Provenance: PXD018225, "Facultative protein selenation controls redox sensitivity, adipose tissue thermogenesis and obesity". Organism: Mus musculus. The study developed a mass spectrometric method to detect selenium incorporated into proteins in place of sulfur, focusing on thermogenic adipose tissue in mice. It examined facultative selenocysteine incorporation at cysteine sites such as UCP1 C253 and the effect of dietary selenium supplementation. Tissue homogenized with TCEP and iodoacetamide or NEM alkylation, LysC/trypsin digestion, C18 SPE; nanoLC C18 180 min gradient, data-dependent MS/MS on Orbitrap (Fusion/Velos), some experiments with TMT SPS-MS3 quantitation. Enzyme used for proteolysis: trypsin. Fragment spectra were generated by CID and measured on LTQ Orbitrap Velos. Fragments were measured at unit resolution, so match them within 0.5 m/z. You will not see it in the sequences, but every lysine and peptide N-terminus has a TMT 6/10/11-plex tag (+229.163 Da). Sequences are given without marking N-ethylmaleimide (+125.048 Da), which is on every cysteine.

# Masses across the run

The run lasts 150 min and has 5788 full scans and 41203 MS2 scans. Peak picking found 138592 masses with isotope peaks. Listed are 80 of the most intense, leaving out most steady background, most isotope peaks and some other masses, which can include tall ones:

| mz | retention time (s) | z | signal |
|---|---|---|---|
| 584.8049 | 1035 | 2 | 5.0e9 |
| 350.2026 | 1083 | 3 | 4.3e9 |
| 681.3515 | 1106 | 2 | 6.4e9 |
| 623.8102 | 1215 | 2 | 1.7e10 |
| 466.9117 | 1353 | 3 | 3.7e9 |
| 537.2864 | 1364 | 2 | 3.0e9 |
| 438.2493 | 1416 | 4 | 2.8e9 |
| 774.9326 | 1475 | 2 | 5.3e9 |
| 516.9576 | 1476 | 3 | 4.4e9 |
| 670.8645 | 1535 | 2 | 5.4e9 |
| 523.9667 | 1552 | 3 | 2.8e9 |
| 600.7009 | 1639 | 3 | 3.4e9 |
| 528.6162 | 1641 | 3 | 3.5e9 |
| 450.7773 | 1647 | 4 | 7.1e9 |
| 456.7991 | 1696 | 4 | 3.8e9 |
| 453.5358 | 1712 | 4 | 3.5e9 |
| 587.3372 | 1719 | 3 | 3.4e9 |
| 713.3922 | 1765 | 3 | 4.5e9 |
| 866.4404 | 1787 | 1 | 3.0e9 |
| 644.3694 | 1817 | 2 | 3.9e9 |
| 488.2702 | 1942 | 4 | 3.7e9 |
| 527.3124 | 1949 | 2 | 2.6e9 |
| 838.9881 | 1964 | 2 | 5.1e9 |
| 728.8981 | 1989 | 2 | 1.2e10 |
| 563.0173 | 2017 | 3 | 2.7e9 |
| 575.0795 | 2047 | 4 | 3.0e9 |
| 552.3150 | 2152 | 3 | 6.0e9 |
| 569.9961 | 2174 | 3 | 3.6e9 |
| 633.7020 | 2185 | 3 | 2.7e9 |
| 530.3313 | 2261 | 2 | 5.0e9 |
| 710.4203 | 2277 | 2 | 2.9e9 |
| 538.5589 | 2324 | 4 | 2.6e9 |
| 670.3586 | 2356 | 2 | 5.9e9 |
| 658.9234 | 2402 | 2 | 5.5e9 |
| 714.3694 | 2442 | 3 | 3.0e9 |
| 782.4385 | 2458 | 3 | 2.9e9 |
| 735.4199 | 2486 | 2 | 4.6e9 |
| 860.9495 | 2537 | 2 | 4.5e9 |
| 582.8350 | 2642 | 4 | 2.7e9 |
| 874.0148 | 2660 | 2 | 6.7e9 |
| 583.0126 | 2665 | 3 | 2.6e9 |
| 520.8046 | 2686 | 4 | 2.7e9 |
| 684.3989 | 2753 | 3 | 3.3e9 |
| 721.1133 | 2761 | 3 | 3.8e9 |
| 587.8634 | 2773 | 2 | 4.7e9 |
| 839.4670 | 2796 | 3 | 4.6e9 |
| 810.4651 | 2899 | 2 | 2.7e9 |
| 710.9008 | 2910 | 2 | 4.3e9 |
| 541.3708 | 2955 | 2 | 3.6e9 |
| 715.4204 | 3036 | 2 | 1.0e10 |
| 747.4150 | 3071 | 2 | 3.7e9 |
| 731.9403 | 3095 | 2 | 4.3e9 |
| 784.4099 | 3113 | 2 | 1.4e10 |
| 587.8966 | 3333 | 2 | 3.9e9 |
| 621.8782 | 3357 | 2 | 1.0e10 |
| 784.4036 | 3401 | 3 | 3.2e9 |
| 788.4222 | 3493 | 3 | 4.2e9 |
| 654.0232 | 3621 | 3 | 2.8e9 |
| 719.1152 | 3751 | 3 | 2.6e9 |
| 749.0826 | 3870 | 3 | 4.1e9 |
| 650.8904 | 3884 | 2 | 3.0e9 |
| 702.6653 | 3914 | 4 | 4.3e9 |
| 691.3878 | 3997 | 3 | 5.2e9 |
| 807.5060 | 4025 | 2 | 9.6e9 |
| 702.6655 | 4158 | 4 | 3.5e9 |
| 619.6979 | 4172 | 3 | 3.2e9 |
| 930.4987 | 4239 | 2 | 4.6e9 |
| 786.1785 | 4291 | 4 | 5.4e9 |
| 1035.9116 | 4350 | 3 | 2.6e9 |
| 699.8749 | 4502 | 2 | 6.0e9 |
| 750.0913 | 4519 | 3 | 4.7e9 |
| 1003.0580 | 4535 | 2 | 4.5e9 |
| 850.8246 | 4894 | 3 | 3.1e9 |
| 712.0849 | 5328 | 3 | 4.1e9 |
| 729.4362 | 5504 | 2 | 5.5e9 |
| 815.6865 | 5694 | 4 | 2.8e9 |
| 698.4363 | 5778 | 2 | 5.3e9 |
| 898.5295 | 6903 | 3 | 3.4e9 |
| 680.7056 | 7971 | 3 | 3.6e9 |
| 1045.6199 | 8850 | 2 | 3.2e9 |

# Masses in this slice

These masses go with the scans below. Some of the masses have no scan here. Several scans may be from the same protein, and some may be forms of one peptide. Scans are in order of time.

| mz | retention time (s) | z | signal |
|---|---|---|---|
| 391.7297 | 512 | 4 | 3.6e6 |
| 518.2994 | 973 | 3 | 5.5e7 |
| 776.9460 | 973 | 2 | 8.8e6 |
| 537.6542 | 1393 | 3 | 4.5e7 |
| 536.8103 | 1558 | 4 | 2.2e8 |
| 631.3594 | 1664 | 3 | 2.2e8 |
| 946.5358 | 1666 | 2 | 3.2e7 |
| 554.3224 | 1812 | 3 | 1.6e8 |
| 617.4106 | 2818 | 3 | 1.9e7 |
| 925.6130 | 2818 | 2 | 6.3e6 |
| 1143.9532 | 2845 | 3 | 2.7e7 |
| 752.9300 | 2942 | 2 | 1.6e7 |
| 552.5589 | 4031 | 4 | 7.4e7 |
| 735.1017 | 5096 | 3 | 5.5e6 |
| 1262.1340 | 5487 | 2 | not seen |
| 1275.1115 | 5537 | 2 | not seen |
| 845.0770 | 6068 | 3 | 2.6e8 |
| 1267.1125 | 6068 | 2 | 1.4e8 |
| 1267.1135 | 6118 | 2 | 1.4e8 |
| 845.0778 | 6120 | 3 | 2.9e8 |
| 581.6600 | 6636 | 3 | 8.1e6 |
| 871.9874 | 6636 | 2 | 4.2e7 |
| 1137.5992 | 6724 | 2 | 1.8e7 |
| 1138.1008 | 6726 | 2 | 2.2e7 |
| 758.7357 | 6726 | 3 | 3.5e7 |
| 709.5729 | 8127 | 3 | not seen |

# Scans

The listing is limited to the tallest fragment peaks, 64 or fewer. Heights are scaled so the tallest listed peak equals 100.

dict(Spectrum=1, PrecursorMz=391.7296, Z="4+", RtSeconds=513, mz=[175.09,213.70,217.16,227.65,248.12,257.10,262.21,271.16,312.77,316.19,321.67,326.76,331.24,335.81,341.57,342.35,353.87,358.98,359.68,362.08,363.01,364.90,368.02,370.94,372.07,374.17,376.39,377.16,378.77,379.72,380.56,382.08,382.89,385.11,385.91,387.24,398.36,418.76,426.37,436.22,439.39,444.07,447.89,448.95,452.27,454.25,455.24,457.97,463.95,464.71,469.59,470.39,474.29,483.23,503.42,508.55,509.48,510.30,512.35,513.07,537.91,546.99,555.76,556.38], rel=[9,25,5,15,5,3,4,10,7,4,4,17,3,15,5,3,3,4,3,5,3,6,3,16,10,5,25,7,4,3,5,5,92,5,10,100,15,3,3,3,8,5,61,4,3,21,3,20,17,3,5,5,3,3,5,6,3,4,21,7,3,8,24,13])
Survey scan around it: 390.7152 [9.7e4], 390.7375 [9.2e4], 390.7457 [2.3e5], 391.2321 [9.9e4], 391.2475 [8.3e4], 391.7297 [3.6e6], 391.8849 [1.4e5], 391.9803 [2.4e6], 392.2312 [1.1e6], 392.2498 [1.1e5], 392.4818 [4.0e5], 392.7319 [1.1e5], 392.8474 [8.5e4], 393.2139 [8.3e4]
Best hit: SHSEVITHLRR - 98%
From: LETM1 domain-containing protein 1 (Letmd1, Q924L1)
Fragment annotation:
175.09  y1
227.65  b2^2+
271.16  b3^2+
331.24  y2
335.81  b4^2+
376.39  b5-18^2+
387.24  p-18^4+
398.36  y6^2+
447.89  y7^2+
454.25  b2
455.24  b2 13C
512.35  y8^2+
555.76  y9^2+

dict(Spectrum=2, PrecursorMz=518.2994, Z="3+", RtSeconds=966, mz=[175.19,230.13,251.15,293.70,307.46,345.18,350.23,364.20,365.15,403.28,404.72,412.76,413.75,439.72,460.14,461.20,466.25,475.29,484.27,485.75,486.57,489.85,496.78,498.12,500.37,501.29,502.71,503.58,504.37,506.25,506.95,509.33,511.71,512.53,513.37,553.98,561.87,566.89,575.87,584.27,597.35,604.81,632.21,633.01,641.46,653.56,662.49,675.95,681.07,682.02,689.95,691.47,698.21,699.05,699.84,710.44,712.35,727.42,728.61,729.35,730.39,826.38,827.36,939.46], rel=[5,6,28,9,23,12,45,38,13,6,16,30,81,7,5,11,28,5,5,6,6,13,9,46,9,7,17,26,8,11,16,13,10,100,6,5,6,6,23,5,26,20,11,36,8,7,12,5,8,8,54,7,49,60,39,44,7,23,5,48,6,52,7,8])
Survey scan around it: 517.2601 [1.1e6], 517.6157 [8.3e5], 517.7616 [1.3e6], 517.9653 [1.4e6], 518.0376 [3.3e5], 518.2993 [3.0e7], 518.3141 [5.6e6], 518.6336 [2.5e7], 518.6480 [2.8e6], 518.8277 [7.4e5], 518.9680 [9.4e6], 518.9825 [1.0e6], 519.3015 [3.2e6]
Best hit: DRLLPPTQNNR - 99%
From: Collagen alpha-1(VI) chain (Col6a1, Q04857)
Fragment annotation:
175.19  y1
251.15  b2^2+
345.18  b1
364.20  b4^2+
403.28  y3
404.72  y7-18^2+ or b5-17^2+
412.76  b5^2+
413.75  y7^2+
461.20  b6^2+ or y8-18^2+
484.27  b2-17
502.71  b7-18^2+
511.71  b7^2+
512.53  p-18^3+
575.87  b8^2+
597.35  b3-17
604.81  y10^2+
632.21  y5
633.01  b9^2+
689.95  b10^2+
710.44  b4-17
712.35  y6-17
727.42  b4
728.61  b4 13C
729.35  y6
730.39  y6 13C
826.38  y7
827.36  y7 13C
939.46  y8

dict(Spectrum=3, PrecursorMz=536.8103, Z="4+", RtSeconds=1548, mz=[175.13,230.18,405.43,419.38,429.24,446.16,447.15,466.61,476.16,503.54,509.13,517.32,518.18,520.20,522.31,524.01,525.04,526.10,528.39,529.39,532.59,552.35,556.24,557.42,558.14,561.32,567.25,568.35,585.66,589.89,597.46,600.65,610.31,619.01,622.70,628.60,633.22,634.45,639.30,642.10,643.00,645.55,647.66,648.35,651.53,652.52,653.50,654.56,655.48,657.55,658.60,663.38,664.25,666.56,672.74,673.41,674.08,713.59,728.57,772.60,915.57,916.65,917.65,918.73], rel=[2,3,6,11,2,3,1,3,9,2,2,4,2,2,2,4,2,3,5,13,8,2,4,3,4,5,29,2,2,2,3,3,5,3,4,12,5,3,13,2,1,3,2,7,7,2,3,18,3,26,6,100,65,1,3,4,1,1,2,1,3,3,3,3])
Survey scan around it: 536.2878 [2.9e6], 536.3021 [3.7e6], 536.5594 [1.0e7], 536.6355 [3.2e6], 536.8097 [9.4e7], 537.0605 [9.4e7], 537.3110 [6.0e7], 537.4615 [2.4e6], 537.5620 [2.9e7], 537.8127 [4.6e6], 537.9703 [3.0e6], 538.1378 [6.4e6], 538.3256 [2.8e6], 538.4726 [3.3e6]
Best hit: no confident match

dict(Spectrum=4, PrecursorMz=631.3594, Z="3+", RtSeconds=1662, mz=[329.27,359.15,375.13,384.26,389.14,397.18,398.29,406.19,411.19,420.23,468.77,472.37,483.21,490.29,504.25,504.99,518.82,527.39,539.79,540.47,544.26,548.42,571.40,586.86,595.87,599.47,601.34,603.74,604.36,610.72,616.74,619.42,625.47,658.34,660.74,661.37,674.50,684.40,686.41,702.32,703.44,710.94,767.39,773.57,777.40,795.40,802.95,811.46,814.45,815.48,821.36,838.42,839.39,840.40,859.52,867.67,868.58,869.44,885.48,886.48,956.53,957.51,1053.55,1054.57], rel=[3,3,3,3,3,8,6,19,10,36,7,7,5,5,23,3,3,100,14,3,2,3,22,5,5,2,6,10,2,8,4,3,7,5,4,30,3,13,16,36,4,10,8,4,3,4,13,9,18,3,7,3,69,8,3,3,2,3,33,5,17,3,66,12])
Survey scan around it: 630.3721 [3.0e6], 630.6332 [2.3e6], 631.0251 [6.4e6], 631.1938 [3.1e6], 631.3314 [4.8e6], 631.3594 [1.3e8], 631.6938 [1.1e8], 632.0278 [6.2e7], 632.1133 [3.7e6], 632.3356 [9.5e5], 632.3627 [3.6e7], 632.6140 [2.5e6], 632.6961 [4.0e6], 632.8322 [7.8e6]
Best hit: VQSGTHPAAQDVLALR - 99%
From: LETM1 domain-containing protein 1 (Letmd1, Q924L1)
Fragment annotation:
329.27  b1
359.15  y3
420.23  b6^2+
468.77  b7^2+
472.37  y4
504.25  b8^2+
527.39  y10^2+
539.79  b9^2+
544.26  b3
571.40  y5
595.87  y11^2+
601.34  b4
603.74  b10^2+
661.37  b11^2+
684.40  b5-18
686.41  y6
702.32  b5
703.44  b5 13C
710.94  b12^2+
767.39  b13^2+
802.95  b14^2+
811.46  a6
814.45  y7
815.48  y7 13C
839.39  b6
840.40  b6 13C
859.52  b15^2+
885.48  y8
886.48  y8 13C
956.53  y9
957.51  y9 13C
1053.55  y10
1054.57  y10 13C

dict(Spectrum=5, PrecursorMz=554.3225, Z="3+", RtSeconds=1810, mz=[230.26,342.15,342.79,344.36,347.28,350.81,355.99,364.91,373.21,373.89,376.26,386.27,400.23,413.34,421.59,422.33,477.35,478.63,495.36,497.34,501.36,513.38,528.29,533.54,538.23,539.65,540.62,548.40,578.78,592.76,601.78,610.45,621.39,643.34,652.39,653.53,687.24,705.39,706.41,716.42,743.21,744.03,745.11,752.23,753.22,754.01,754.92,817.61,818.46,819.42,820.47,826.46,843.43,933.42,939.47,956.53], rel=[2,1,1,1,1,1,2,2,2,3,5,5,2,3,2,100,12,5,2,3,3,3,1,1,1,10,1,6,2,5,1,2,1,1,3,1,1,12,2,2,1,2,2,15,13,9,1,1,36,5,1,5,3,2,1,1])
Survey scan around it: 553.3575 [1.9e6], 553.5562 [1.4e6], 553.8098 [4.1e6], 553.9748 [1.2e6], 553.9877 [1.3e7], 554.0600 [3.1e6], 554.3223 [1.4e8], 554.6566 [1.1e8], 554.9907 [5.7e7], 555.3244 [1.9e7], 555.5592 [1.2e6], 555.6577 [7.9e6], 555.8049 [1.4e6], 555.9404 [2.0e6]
Best hit: RQLTDLCTK - 99%
From: LETM1 domain-containing protein 1 (Letmd1, Q924L1)
Fragment annotation:
376.26  y1
386.27  b1
413.34  b5-18^2+
422.33  b5^2+
477.35  y2
497.34  b2-17
548.40  p-18^3+
592.76  b7^2+
610.45  b3-17
705.39  y3
706.41  y3 13C
818.46  y4
819.42  y4 13C
826.46  b5-17
843.43  b5

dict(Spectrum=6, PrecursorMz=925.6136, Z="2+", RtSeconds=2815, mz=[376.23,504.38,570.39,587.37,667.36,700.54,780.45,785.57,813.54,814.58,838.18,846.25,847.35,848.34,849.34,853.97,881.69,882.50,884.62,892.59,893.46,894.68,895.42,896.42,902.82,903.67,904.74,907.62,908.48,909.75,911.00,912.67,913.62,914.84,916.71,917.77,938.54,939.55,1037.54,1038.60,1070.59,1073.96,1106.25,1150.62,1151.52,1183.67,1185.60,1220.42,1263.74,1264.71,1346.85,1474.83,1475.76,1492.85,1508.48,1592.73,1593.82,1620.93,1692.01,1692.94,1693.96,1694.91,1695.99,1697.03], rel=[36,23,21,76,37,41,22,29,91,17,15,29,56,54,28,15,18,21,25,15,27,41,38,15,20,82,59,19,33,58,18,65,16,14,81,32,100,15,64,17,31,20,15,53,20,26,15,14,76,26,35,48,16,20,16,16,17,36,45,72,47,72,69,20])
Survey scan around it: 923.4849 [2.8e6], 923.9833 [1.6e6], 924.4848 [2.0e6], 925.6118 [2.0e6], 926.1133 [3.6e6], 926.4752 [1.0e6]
Best hit: KLLVGTLYQK - 99%
From: Serum paraoxonase/arylesterase 2 (Pon2, Q62086)
Fragment annotation:
376.23  y1
504.38  y2
587.37  b1
667.36  y3
700.54  b2
780.45  y4
785.57  a3
813.54  b3
814.58  b3 13C
884.62  a4
894.68  b4-18
912.67  b4
913.62  b4 13C
916.71  p-18^2+
938.54  y6
939.55  y6 13C
1037.54  y7
1038.60  y7 13C
1070.59  b6
1150.62  y8
1151.52  y8 13C
1183.67  b7
1263.74  y9
1264.71  y9 13C
1346.85  b8
1474.83  b9
1475.76  b9 13C

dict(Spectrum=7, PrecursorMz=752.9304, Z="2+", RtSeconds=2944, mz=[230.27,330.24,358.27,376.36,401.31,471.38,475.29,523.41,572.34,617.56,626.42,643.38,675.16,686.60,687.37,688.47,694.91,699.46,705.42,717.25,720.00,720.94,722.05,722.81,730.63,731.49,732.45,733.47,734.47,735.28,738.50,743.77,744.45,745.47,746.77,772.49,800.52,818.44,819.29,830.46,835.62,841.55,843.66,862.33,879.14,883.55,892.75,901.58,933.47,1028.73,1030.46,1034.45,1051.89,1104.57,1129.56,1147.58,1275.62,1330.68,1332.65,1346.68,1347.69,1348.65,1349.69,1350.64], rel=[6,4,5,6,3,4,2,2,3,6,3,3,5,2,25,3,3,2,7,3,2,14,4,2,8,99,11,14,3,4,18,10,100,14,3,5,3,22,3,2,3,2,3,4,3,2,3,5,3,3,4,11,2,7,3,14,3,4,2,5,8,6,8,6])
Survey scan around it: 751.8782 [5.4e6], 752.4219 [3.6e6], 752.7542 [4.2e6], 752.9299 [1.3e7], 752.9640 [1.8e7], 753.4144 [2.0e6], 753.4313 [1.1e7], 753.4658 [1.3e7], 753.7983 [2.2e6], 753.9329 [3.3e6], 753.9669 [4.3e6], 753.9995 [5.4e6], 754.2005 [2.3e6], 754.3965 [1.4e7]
Against scan 5, this peptide measures about 156.10 Da lighter. Recurring here: that scan's y1, y3 and y4. Moved by the same mass: scan 5's b5 to 687.37 (b4 here).
Best hit: QLTDLCTK - 99%
From: LETM1 domain-containing protein 1 (Letmd1, Q924L1)
Fragment annotation:
330.24  a1
376.36  y1
471.38  b2
572.34  b3
687.37  b4
705.42  y3
743.77  p-18^2+
772.49  a5
818.44  y4
819.29  y4 13C
933.47  y5
1034.45  y6
1147.58  y7

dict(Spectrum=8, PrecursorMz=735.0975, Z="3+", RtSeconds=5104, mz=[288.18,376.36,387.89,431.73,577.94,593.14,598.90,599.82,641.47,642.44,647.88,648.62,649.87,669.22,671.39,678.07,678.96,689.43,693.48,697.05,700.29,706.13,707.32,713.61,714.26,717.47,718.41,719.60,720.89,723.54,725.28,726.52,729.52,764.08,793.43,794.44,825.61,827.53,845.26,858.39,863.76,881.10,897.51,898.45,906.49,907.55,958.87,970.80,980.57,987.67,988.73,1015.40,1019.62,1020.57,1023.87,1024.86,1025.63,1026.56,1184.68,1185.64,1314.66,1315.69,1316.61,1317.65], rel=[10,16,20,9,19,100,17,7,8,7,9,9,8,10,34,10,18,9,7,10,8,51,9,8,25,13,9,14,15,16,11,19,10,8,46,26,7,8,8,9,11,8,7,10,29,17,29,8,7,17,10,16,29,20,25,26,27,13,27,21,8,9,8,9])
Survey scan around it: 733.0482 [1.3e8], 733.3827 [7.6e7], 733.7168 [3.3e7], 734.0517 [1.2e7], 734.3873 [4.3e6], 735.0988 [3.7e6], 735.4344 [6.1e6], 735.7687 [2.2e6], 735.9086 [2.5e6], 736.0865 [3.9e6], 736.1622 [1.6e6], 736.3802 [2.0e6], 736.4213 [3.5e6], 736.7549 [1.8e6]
Best hit: TFISDLLPPTDKELR - 98%
From: HEAT repeat-containing protein 3 (Heatr3, Q8BQM4)
Fragment annotation:
288.18  y2
387.89  y4^2+
593.14  y8^2+
706.13  y10^2+
793.43  b5
794.44  b5 13C
863.76  y13^2+
906.49  b6
907.55  b6 13C
958.87  b13^2+
1015.40  b14^2+
1019.62  b7
1020.57  b7 13C
1184.68  y8
1185.64  y8 13C
1314.66  b10

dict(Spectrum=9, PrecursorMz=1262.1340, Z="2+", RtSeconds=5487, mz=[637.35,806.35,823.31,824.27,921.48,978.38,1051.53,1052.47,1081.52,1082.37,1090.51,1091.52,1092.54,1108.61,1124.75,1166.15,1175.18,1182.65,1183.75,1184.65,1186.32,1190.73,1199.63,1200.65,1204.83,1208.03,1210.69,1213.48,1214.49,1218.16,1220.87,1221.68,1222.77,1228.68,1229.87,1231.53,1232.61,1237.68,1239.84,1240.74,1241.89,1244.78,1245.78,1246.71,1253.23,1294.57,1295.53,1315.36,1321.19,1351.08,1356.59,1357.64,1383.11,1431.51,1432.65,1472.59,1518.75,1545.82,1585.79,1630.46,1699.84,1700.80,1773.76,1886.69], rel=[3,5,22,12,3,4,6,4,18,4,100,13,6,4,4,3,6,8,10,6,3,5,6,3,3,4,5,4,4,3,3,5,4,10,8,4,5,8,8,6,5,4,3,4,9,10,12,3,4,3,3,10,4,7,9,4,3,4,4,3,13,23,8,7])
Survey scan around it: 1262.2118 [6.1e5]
Best hit: NPPVLCLHGWLDNANSFDR at M+1 - 65%; or NPPVLCLHGWLDNAN(+0.98)SFDR - 15%; or NPPVLCLHGWLDN(+0.98)ANSFDR - 5%
Deamidation and a 13C precursor both add about 1 Da.
From: Serine hydrolase-like protein (Serhl, Q9EPB5)
Fragment annotation (first sequence):
637.35  b4
806.35  y7-17
823.31  y7
824.27  y7 13C
921.48  y8-17
978.38  b6
1051.53  y9
1052.47  y9 13C
1090.51  y18^2+
1210.69  b8-18
1228.68  b8
1229.87  b8 13C
1237.68  y10
1294.57  y11
1431.51  y12
1699.84  b12

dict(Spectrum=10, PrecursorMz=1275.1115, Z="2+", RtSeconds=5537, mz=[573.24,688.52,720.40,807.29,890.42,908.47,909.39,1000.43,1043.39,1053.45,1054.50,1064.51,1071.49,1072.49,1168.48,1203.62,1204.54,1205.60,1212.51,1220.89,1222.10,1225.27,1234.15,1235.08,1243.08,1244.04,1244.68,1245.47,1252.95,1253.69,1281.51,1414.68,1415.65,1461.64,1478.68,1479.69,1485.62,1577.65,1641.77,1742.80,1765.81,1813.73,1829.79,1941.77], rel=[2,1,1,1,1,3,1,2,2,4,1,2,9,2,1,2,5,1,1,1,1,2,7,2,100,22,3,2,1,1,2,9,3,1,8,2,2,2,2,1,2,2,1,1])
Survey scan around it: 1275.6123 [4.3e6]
Best hit: DCFSTYPLGFSQLQASQM(+15.99)R - 99%
From: LETM1 domain-containing protein 1 (Letmd1, Q924L1)
Fragment annotation:
573.24  b2
807.29  b4
908.47  b5
909.39  b5 13C
1043.39  a6
1053.45  b6-18
1054.50  b6-18 13C
1071.49  b6
1072.49  b6 13C
1168.48  b7
1281.51  b8
1478.68  y13
1479.69  y13 13C
1485.62  b10
1641.77  y14

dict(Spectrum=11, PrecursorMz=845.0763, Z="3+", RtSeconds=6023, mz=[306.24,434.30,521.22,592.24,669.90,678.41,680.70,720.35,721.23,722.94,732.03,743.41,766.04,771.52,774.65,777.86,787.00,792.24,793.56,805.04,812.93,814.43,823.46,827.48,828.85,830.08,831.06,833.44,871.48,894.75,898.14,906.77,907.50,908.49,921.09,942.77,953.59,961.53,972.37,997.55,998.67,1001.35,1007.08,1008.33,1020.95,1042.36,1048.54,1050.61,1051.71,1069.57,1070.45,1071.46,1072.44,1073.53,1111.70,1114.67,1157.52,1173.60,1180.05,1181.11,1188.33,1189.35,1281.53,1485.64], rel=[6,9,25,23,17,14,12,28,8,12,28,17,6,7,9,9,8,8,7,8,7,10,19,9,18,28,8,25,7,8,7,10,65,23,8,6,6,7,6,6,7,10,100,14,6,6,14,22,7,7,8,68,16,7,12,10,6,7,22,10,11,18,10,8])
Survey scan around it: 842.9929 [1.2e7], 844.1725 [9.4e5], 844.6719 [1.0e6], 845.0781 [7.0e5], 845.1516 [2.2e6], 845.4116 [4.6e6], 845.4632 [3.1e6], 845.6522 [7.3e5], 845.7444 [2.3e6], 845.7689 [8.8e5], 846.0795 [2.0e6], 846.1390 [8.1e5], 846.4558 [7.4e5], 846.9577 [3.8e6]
Against scan 10, the neutral mass is about 16.00 Da lighter. Recurring here: that scan's b6, b8 and b10.
Best hit: DCFSTYPLGFSQLQASQMR - 99%
From: LETM1 domain-containing protein 1 (Letmd1, Q924L1)
Fragment annotation:
306.24  y2
434.30  y3
521.22  y4
592.24  y5
669.90  b9^2+
720.35  y6 or b3
722.94  y13-18^2+
732.03  y13^2+
743.41  b10^2+
777.86  b11-18^2+
787.00  b11^2+
833.44  y7
907.50  y16^2+ or b13^2+
961.53  y8
1007.08  b15^2+
1048.54  y9
1050.61  b16^2+
1071.46  b6
1072.44  b6 13C
1114.67  b17^2+
1180.05  b18^2+
1281.53  b8
1485.64  b10

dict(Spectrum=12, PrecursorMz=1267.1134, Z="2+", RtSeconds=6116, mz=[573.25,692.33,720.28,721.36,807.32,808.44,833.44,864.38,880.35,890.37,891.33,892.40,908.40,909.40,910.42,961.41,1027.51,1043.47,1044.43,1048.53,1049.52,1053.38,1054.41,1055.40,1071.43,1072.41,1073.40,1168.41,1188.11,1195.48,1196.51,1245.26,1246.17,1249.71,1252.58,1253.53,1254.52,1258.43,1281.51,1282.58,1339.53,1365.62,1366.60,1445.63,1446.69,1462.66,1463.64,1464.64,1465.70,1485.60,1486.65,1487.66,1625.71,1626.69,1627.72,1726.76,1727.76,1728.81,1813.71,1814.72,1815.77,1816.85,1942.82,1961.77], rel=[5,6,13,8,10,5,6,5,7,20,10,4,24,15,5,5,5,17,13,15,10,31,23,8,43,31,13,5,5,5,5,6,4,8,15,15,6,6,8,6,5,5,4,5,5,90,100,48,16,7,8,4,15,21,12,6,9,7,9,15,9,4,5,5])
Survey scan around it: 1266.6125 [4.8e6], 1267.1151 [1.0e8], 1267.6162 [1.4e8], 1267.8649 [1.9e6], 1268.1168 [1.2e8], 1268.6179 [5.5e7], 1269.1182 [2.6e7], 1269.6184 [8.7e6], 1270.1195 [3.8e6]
The same neutral mass as scan 11, at another charge, but 2 min later. Recurring here: scan 11's b6, b8, b10, y7, y8 and y9.
Best hit: DCFSTYPLGFSQLQASQMR - 99%
From: LETM1 domain-containing protein 1 (Letmd1, Q924L1)
Fragment annotation:
573.25  b2
692.33  a3
720.28  y6 or b3
807.32  b4
808.44  b4 13C
833.44  y7
880.35  a5
890.37  b5-18
891.33  b5-18 13C
908.40  b5
909.40  b5 13C
961.41  y8
1043.47  a6
1048.53  y9
1049.52  y9 13C
1053.38  b6-18
1054.41  b6-18 13C
1071.43  b6
1072.41  b6 13C
1168.41  b7
1195.48  y10
1252.58  y11
1253.53  a8
1281.51  b8
1282.58  b8 13C
1365.62  y12
1366.60  y12 13C
1445.63  y13-17
1446.69  y13-17 13C
1462.66  y13
1463.64  y13 13C
1485.60  b10
1486.65  b10 13C
1625.71  y14
1726.76  y15
1813.71  y16 or b13
1942.82  y17-18

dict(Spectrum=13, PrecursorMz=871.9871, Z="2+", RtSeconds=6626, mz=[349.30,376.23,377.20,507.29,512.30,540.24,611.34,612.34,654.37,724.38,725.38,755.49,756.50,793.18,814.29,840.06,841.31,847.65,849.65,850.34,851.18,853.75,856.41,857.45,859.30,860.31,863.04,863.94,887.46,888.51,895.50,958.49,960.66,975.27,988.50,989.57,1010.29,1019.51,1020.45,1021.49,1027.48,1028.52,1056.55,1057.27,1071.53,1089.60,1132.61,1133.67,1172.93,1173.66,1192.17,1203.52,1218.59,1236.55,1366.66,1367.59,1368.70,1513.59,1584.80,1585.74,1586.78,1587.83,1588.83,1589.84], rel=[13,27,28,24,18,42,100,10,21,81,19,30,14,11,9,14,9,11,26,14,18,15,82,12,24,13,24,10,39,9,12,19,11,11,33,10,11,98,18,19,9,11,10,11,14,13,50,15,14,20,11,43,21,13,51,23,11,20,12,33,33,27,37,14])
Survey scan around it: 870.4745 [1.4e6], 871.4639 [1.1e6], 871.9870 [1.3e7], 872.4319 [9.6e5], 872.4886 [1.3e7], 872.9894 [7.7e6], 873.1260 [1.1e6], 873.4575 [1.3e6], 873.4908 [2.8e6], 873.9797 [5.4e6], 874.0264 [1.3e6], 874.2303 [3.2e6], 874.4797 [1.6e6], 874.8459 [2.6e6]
Best hit: FYALYTTFMK - 99%
From: LETM1 domain-containing protein 1 (Letmd1, Q924L1)
Fragment annotation:
349.30  a1
376.23  y1
377.20  b1
507.29  y2
512.30  a2
540.24  b2
611.34  b3
612.34  b3 13C
654.37  y3
724.38  b4
725.38  b4 13C
755.49  y4
756.50  y4 13C
856.41  y5
857.45  y5 13C
863.04  p-18^2+
887.46  b5
888.51  b5 13C
988.50  b6
989.57  b6 13C
1019.51  y6
1020.45  y6 13C
1071.53  b7-18
1089.60  b7
1132.61  y7
1133.67  y7 13C
1203.52  y8
1218.59  b8-18
1236.55  b8
1366.66  y9

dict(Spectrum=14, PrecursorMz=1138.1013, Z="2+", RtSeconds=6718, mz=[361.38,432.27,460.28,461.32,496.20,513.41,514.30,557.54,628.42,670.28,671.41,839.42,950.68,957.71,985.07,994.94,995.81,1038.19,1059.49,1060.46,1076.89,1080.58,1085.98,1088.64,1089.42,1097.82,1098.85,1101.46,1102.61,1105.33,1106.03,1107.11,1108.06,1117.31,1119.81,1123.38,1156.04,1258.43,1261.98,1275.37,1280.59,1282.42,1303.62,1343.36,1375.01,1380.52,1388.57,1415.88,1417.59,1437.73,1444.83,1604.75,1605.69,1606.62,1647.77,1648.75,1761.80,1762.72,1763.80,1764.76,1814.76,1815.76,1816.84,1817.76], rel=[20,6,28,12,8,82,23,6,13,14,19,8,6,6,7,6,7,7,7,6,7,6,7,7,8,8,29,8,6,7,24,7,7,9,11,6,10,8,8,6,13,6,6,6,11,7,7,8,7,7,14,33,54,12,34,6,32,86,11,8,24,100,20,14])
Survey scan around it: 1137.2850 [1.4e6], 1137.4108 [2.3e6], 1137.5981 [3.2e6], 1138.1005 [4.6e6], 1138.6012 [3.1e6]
Best hit: MVPIPAGVFTMGTDDPQIR at M+1 - 85%
From: Formylglycine-generating enzyme (Sumf1, Q8R0F3)
Fragment annotation:
361.38  b1
432.27  a2
460.28  b2
496.20  y4-17
513.41  y4
514.30  y4 13C
557.54  b3
628.42  y5
670.28  b4
957.71  y18^2+
1280.59  y11
1604.75  y15
1761.80  b15
1814.76  y17

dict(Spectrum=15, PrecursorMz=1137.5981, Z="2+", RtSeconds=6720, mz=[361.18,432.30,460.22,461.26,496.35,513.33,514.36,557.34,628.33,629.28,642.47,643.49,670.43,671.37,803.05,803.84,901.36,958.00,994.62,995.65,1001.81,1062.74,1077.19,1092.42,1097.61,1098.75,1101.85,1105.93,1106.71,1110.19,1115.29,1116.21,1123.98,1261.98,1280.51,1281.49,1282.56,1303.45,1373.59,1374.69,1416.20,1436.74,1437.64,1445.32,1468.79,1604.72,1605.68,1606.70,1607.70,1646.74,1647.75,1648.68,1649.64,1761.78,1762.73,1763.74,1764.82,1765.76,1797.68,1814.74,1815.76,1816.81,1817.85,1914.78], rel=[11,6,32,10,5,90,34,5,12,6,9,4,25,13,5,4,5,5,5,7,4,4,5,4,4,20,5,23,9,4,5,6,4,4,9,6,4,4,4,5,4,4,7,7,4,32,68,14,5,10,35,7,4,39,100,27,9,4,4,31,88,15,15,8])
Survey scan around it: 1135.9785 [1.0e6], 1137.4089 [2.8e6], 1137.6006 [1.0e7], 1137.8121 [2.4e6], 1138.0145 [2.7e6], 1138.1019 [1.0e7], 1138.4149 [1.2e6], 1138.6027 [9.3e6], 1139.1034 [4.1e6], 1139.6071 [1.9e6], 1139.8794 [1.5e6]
Best hit: MVPIPAGVFTMGTDDPQIR - 99%
From: Formylglycine-generating enzyme (Sumf1, Q8R0F3)
Fragment annotation:
361.18  b1
432.30  a2
460.22  b2
461.26  b2 13C
496.35  y4-17
513.33  y4
514.36  y4 13C
557.34  b3
628.33  y5
629.28  y5 13C
642.47  a4
670.43  b4
671.37  b4 13C
803.05  y15^2+
901.36  y8
994.62  b8
1280.51  y11
1281.49  y11 13C
1373.59  b11
1436.74  y13
1604.72  y15
1646.74  b14
1761.78  b15
1814.74  y17

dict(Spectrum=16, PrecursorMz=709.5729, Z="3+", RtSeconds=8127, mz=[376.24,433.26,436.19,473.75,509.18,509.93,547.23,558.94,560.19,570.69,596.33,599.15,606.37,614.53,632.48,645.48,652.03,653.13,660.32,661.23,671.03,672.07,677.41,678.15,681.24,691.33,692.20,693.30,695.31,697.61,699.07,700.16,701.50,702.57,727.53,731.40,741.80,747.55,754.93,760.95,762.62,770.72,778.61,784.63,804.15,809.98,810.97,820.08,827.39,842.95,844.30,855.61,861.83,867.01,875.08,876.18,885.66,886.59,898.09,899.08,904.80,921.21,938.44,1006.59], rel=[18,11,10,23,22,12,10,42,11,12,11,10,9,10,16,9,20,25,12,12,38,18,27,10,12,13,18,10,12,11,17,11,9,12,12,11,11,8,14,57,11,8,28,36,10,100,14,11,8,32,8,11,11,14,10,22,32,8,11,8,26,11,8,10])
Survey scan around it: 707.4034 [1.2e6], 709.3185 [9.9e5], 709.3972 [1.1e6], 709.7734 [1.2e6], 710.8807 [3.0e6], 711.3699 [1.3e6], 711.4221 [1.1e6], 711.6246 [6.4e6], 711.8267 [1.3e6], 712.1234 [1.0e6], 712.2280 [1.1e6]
Best hit: none found

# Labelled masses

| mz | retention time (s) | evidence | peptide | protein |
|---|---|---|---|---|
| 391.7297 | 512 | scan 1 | SHSEVITHLRR | Letmd1 |
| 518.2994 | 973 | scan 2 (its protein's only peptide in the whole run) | DRLLPPTQNNR | Col6a1 (rests on one peptide) |
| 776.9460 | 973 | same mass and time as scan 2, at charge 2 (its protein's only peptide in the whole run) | DRLLPPTQNNR | Col6a1 (rests on one peptide) |
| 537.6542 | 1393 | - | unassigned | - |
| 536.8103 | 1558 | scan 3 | unassigned | - |
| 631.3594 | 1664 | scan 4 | VQSGTHPAAQDVLALR | Letmd1 |
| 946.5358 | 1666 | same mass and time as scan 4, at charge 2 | VQSGTHPAAQDVLALR | Letmd1 |
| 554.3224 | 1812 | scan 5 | RQLTDLCTK | Letmd1 |
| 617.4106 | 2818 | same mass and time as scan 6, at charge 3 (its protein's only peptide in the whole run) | KLLVGTLYQK | Pon2 (rests on one peptide) |
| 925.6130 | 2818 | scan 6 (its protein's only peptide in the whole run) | KLLVGTLYQK | Pon2 (rests on one peptide) |
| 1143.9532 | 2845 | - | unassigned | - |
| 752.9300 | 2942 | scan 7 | QLTDLCTK | Letmd1 |
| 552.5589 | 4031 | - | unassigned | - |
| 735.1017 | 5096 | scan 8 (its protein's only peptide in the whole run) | TFISDLLPPTDKELR | Heatr3 (rests on one peptide) |
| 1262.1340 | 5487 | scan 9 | NPPVLCLHGWLDNANSFDR at M+1 (uncertain) | Serhl |
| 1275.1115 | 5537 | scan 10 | DCFSTYPLGFSQLQASQM(+15.99)R | Letmd1 |
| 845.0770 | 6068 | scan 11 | DCFSTYPLGFSQLQASQMR | Letmd1 |
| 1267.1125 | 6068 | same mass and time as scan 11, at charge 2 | DCFSTYPLGFSQLQASQMR | Letmd1 |
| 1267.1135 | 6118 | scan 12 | DCFSTYPLGFSQLQASQMR | Letmd1 |
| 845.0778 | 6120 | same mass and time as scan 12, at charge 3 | DCFSTYPLGFSQLQASQMR | Letmd1 |
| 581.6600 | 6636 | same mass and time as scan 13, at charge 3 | FYALYTTFMK | Letmd1 |
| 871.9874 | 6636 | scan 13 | FYALYTTFMK | Letmd1 |
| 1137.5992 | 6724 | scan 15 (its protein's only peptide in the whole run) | MVPIPAGVFTMGTDDPQIR | Sumf1 (rests on one peptide) |
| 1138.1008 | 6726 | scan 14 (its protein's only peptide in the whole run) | MVPIPAGVFTMGTDDPQIR at M+1 | Sumf1 (rests on one peptide) |
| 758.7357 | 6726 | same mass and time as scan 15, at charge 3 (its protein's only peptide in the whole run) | MVPIPAGVFTMGTDDPQIR | Sumf1 (rests on one peptide) |
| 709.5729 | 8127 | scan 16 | unassigned | - |

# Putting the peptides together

- Scans 1, 4, 5, 7, 10, 11, 12 and 13: 6 peptides of LETM1 domain-containing protein 1 (Letmd1, Q924L1). These scans cover residues 82-91, 190-200 and 212-255 of its 360 residues.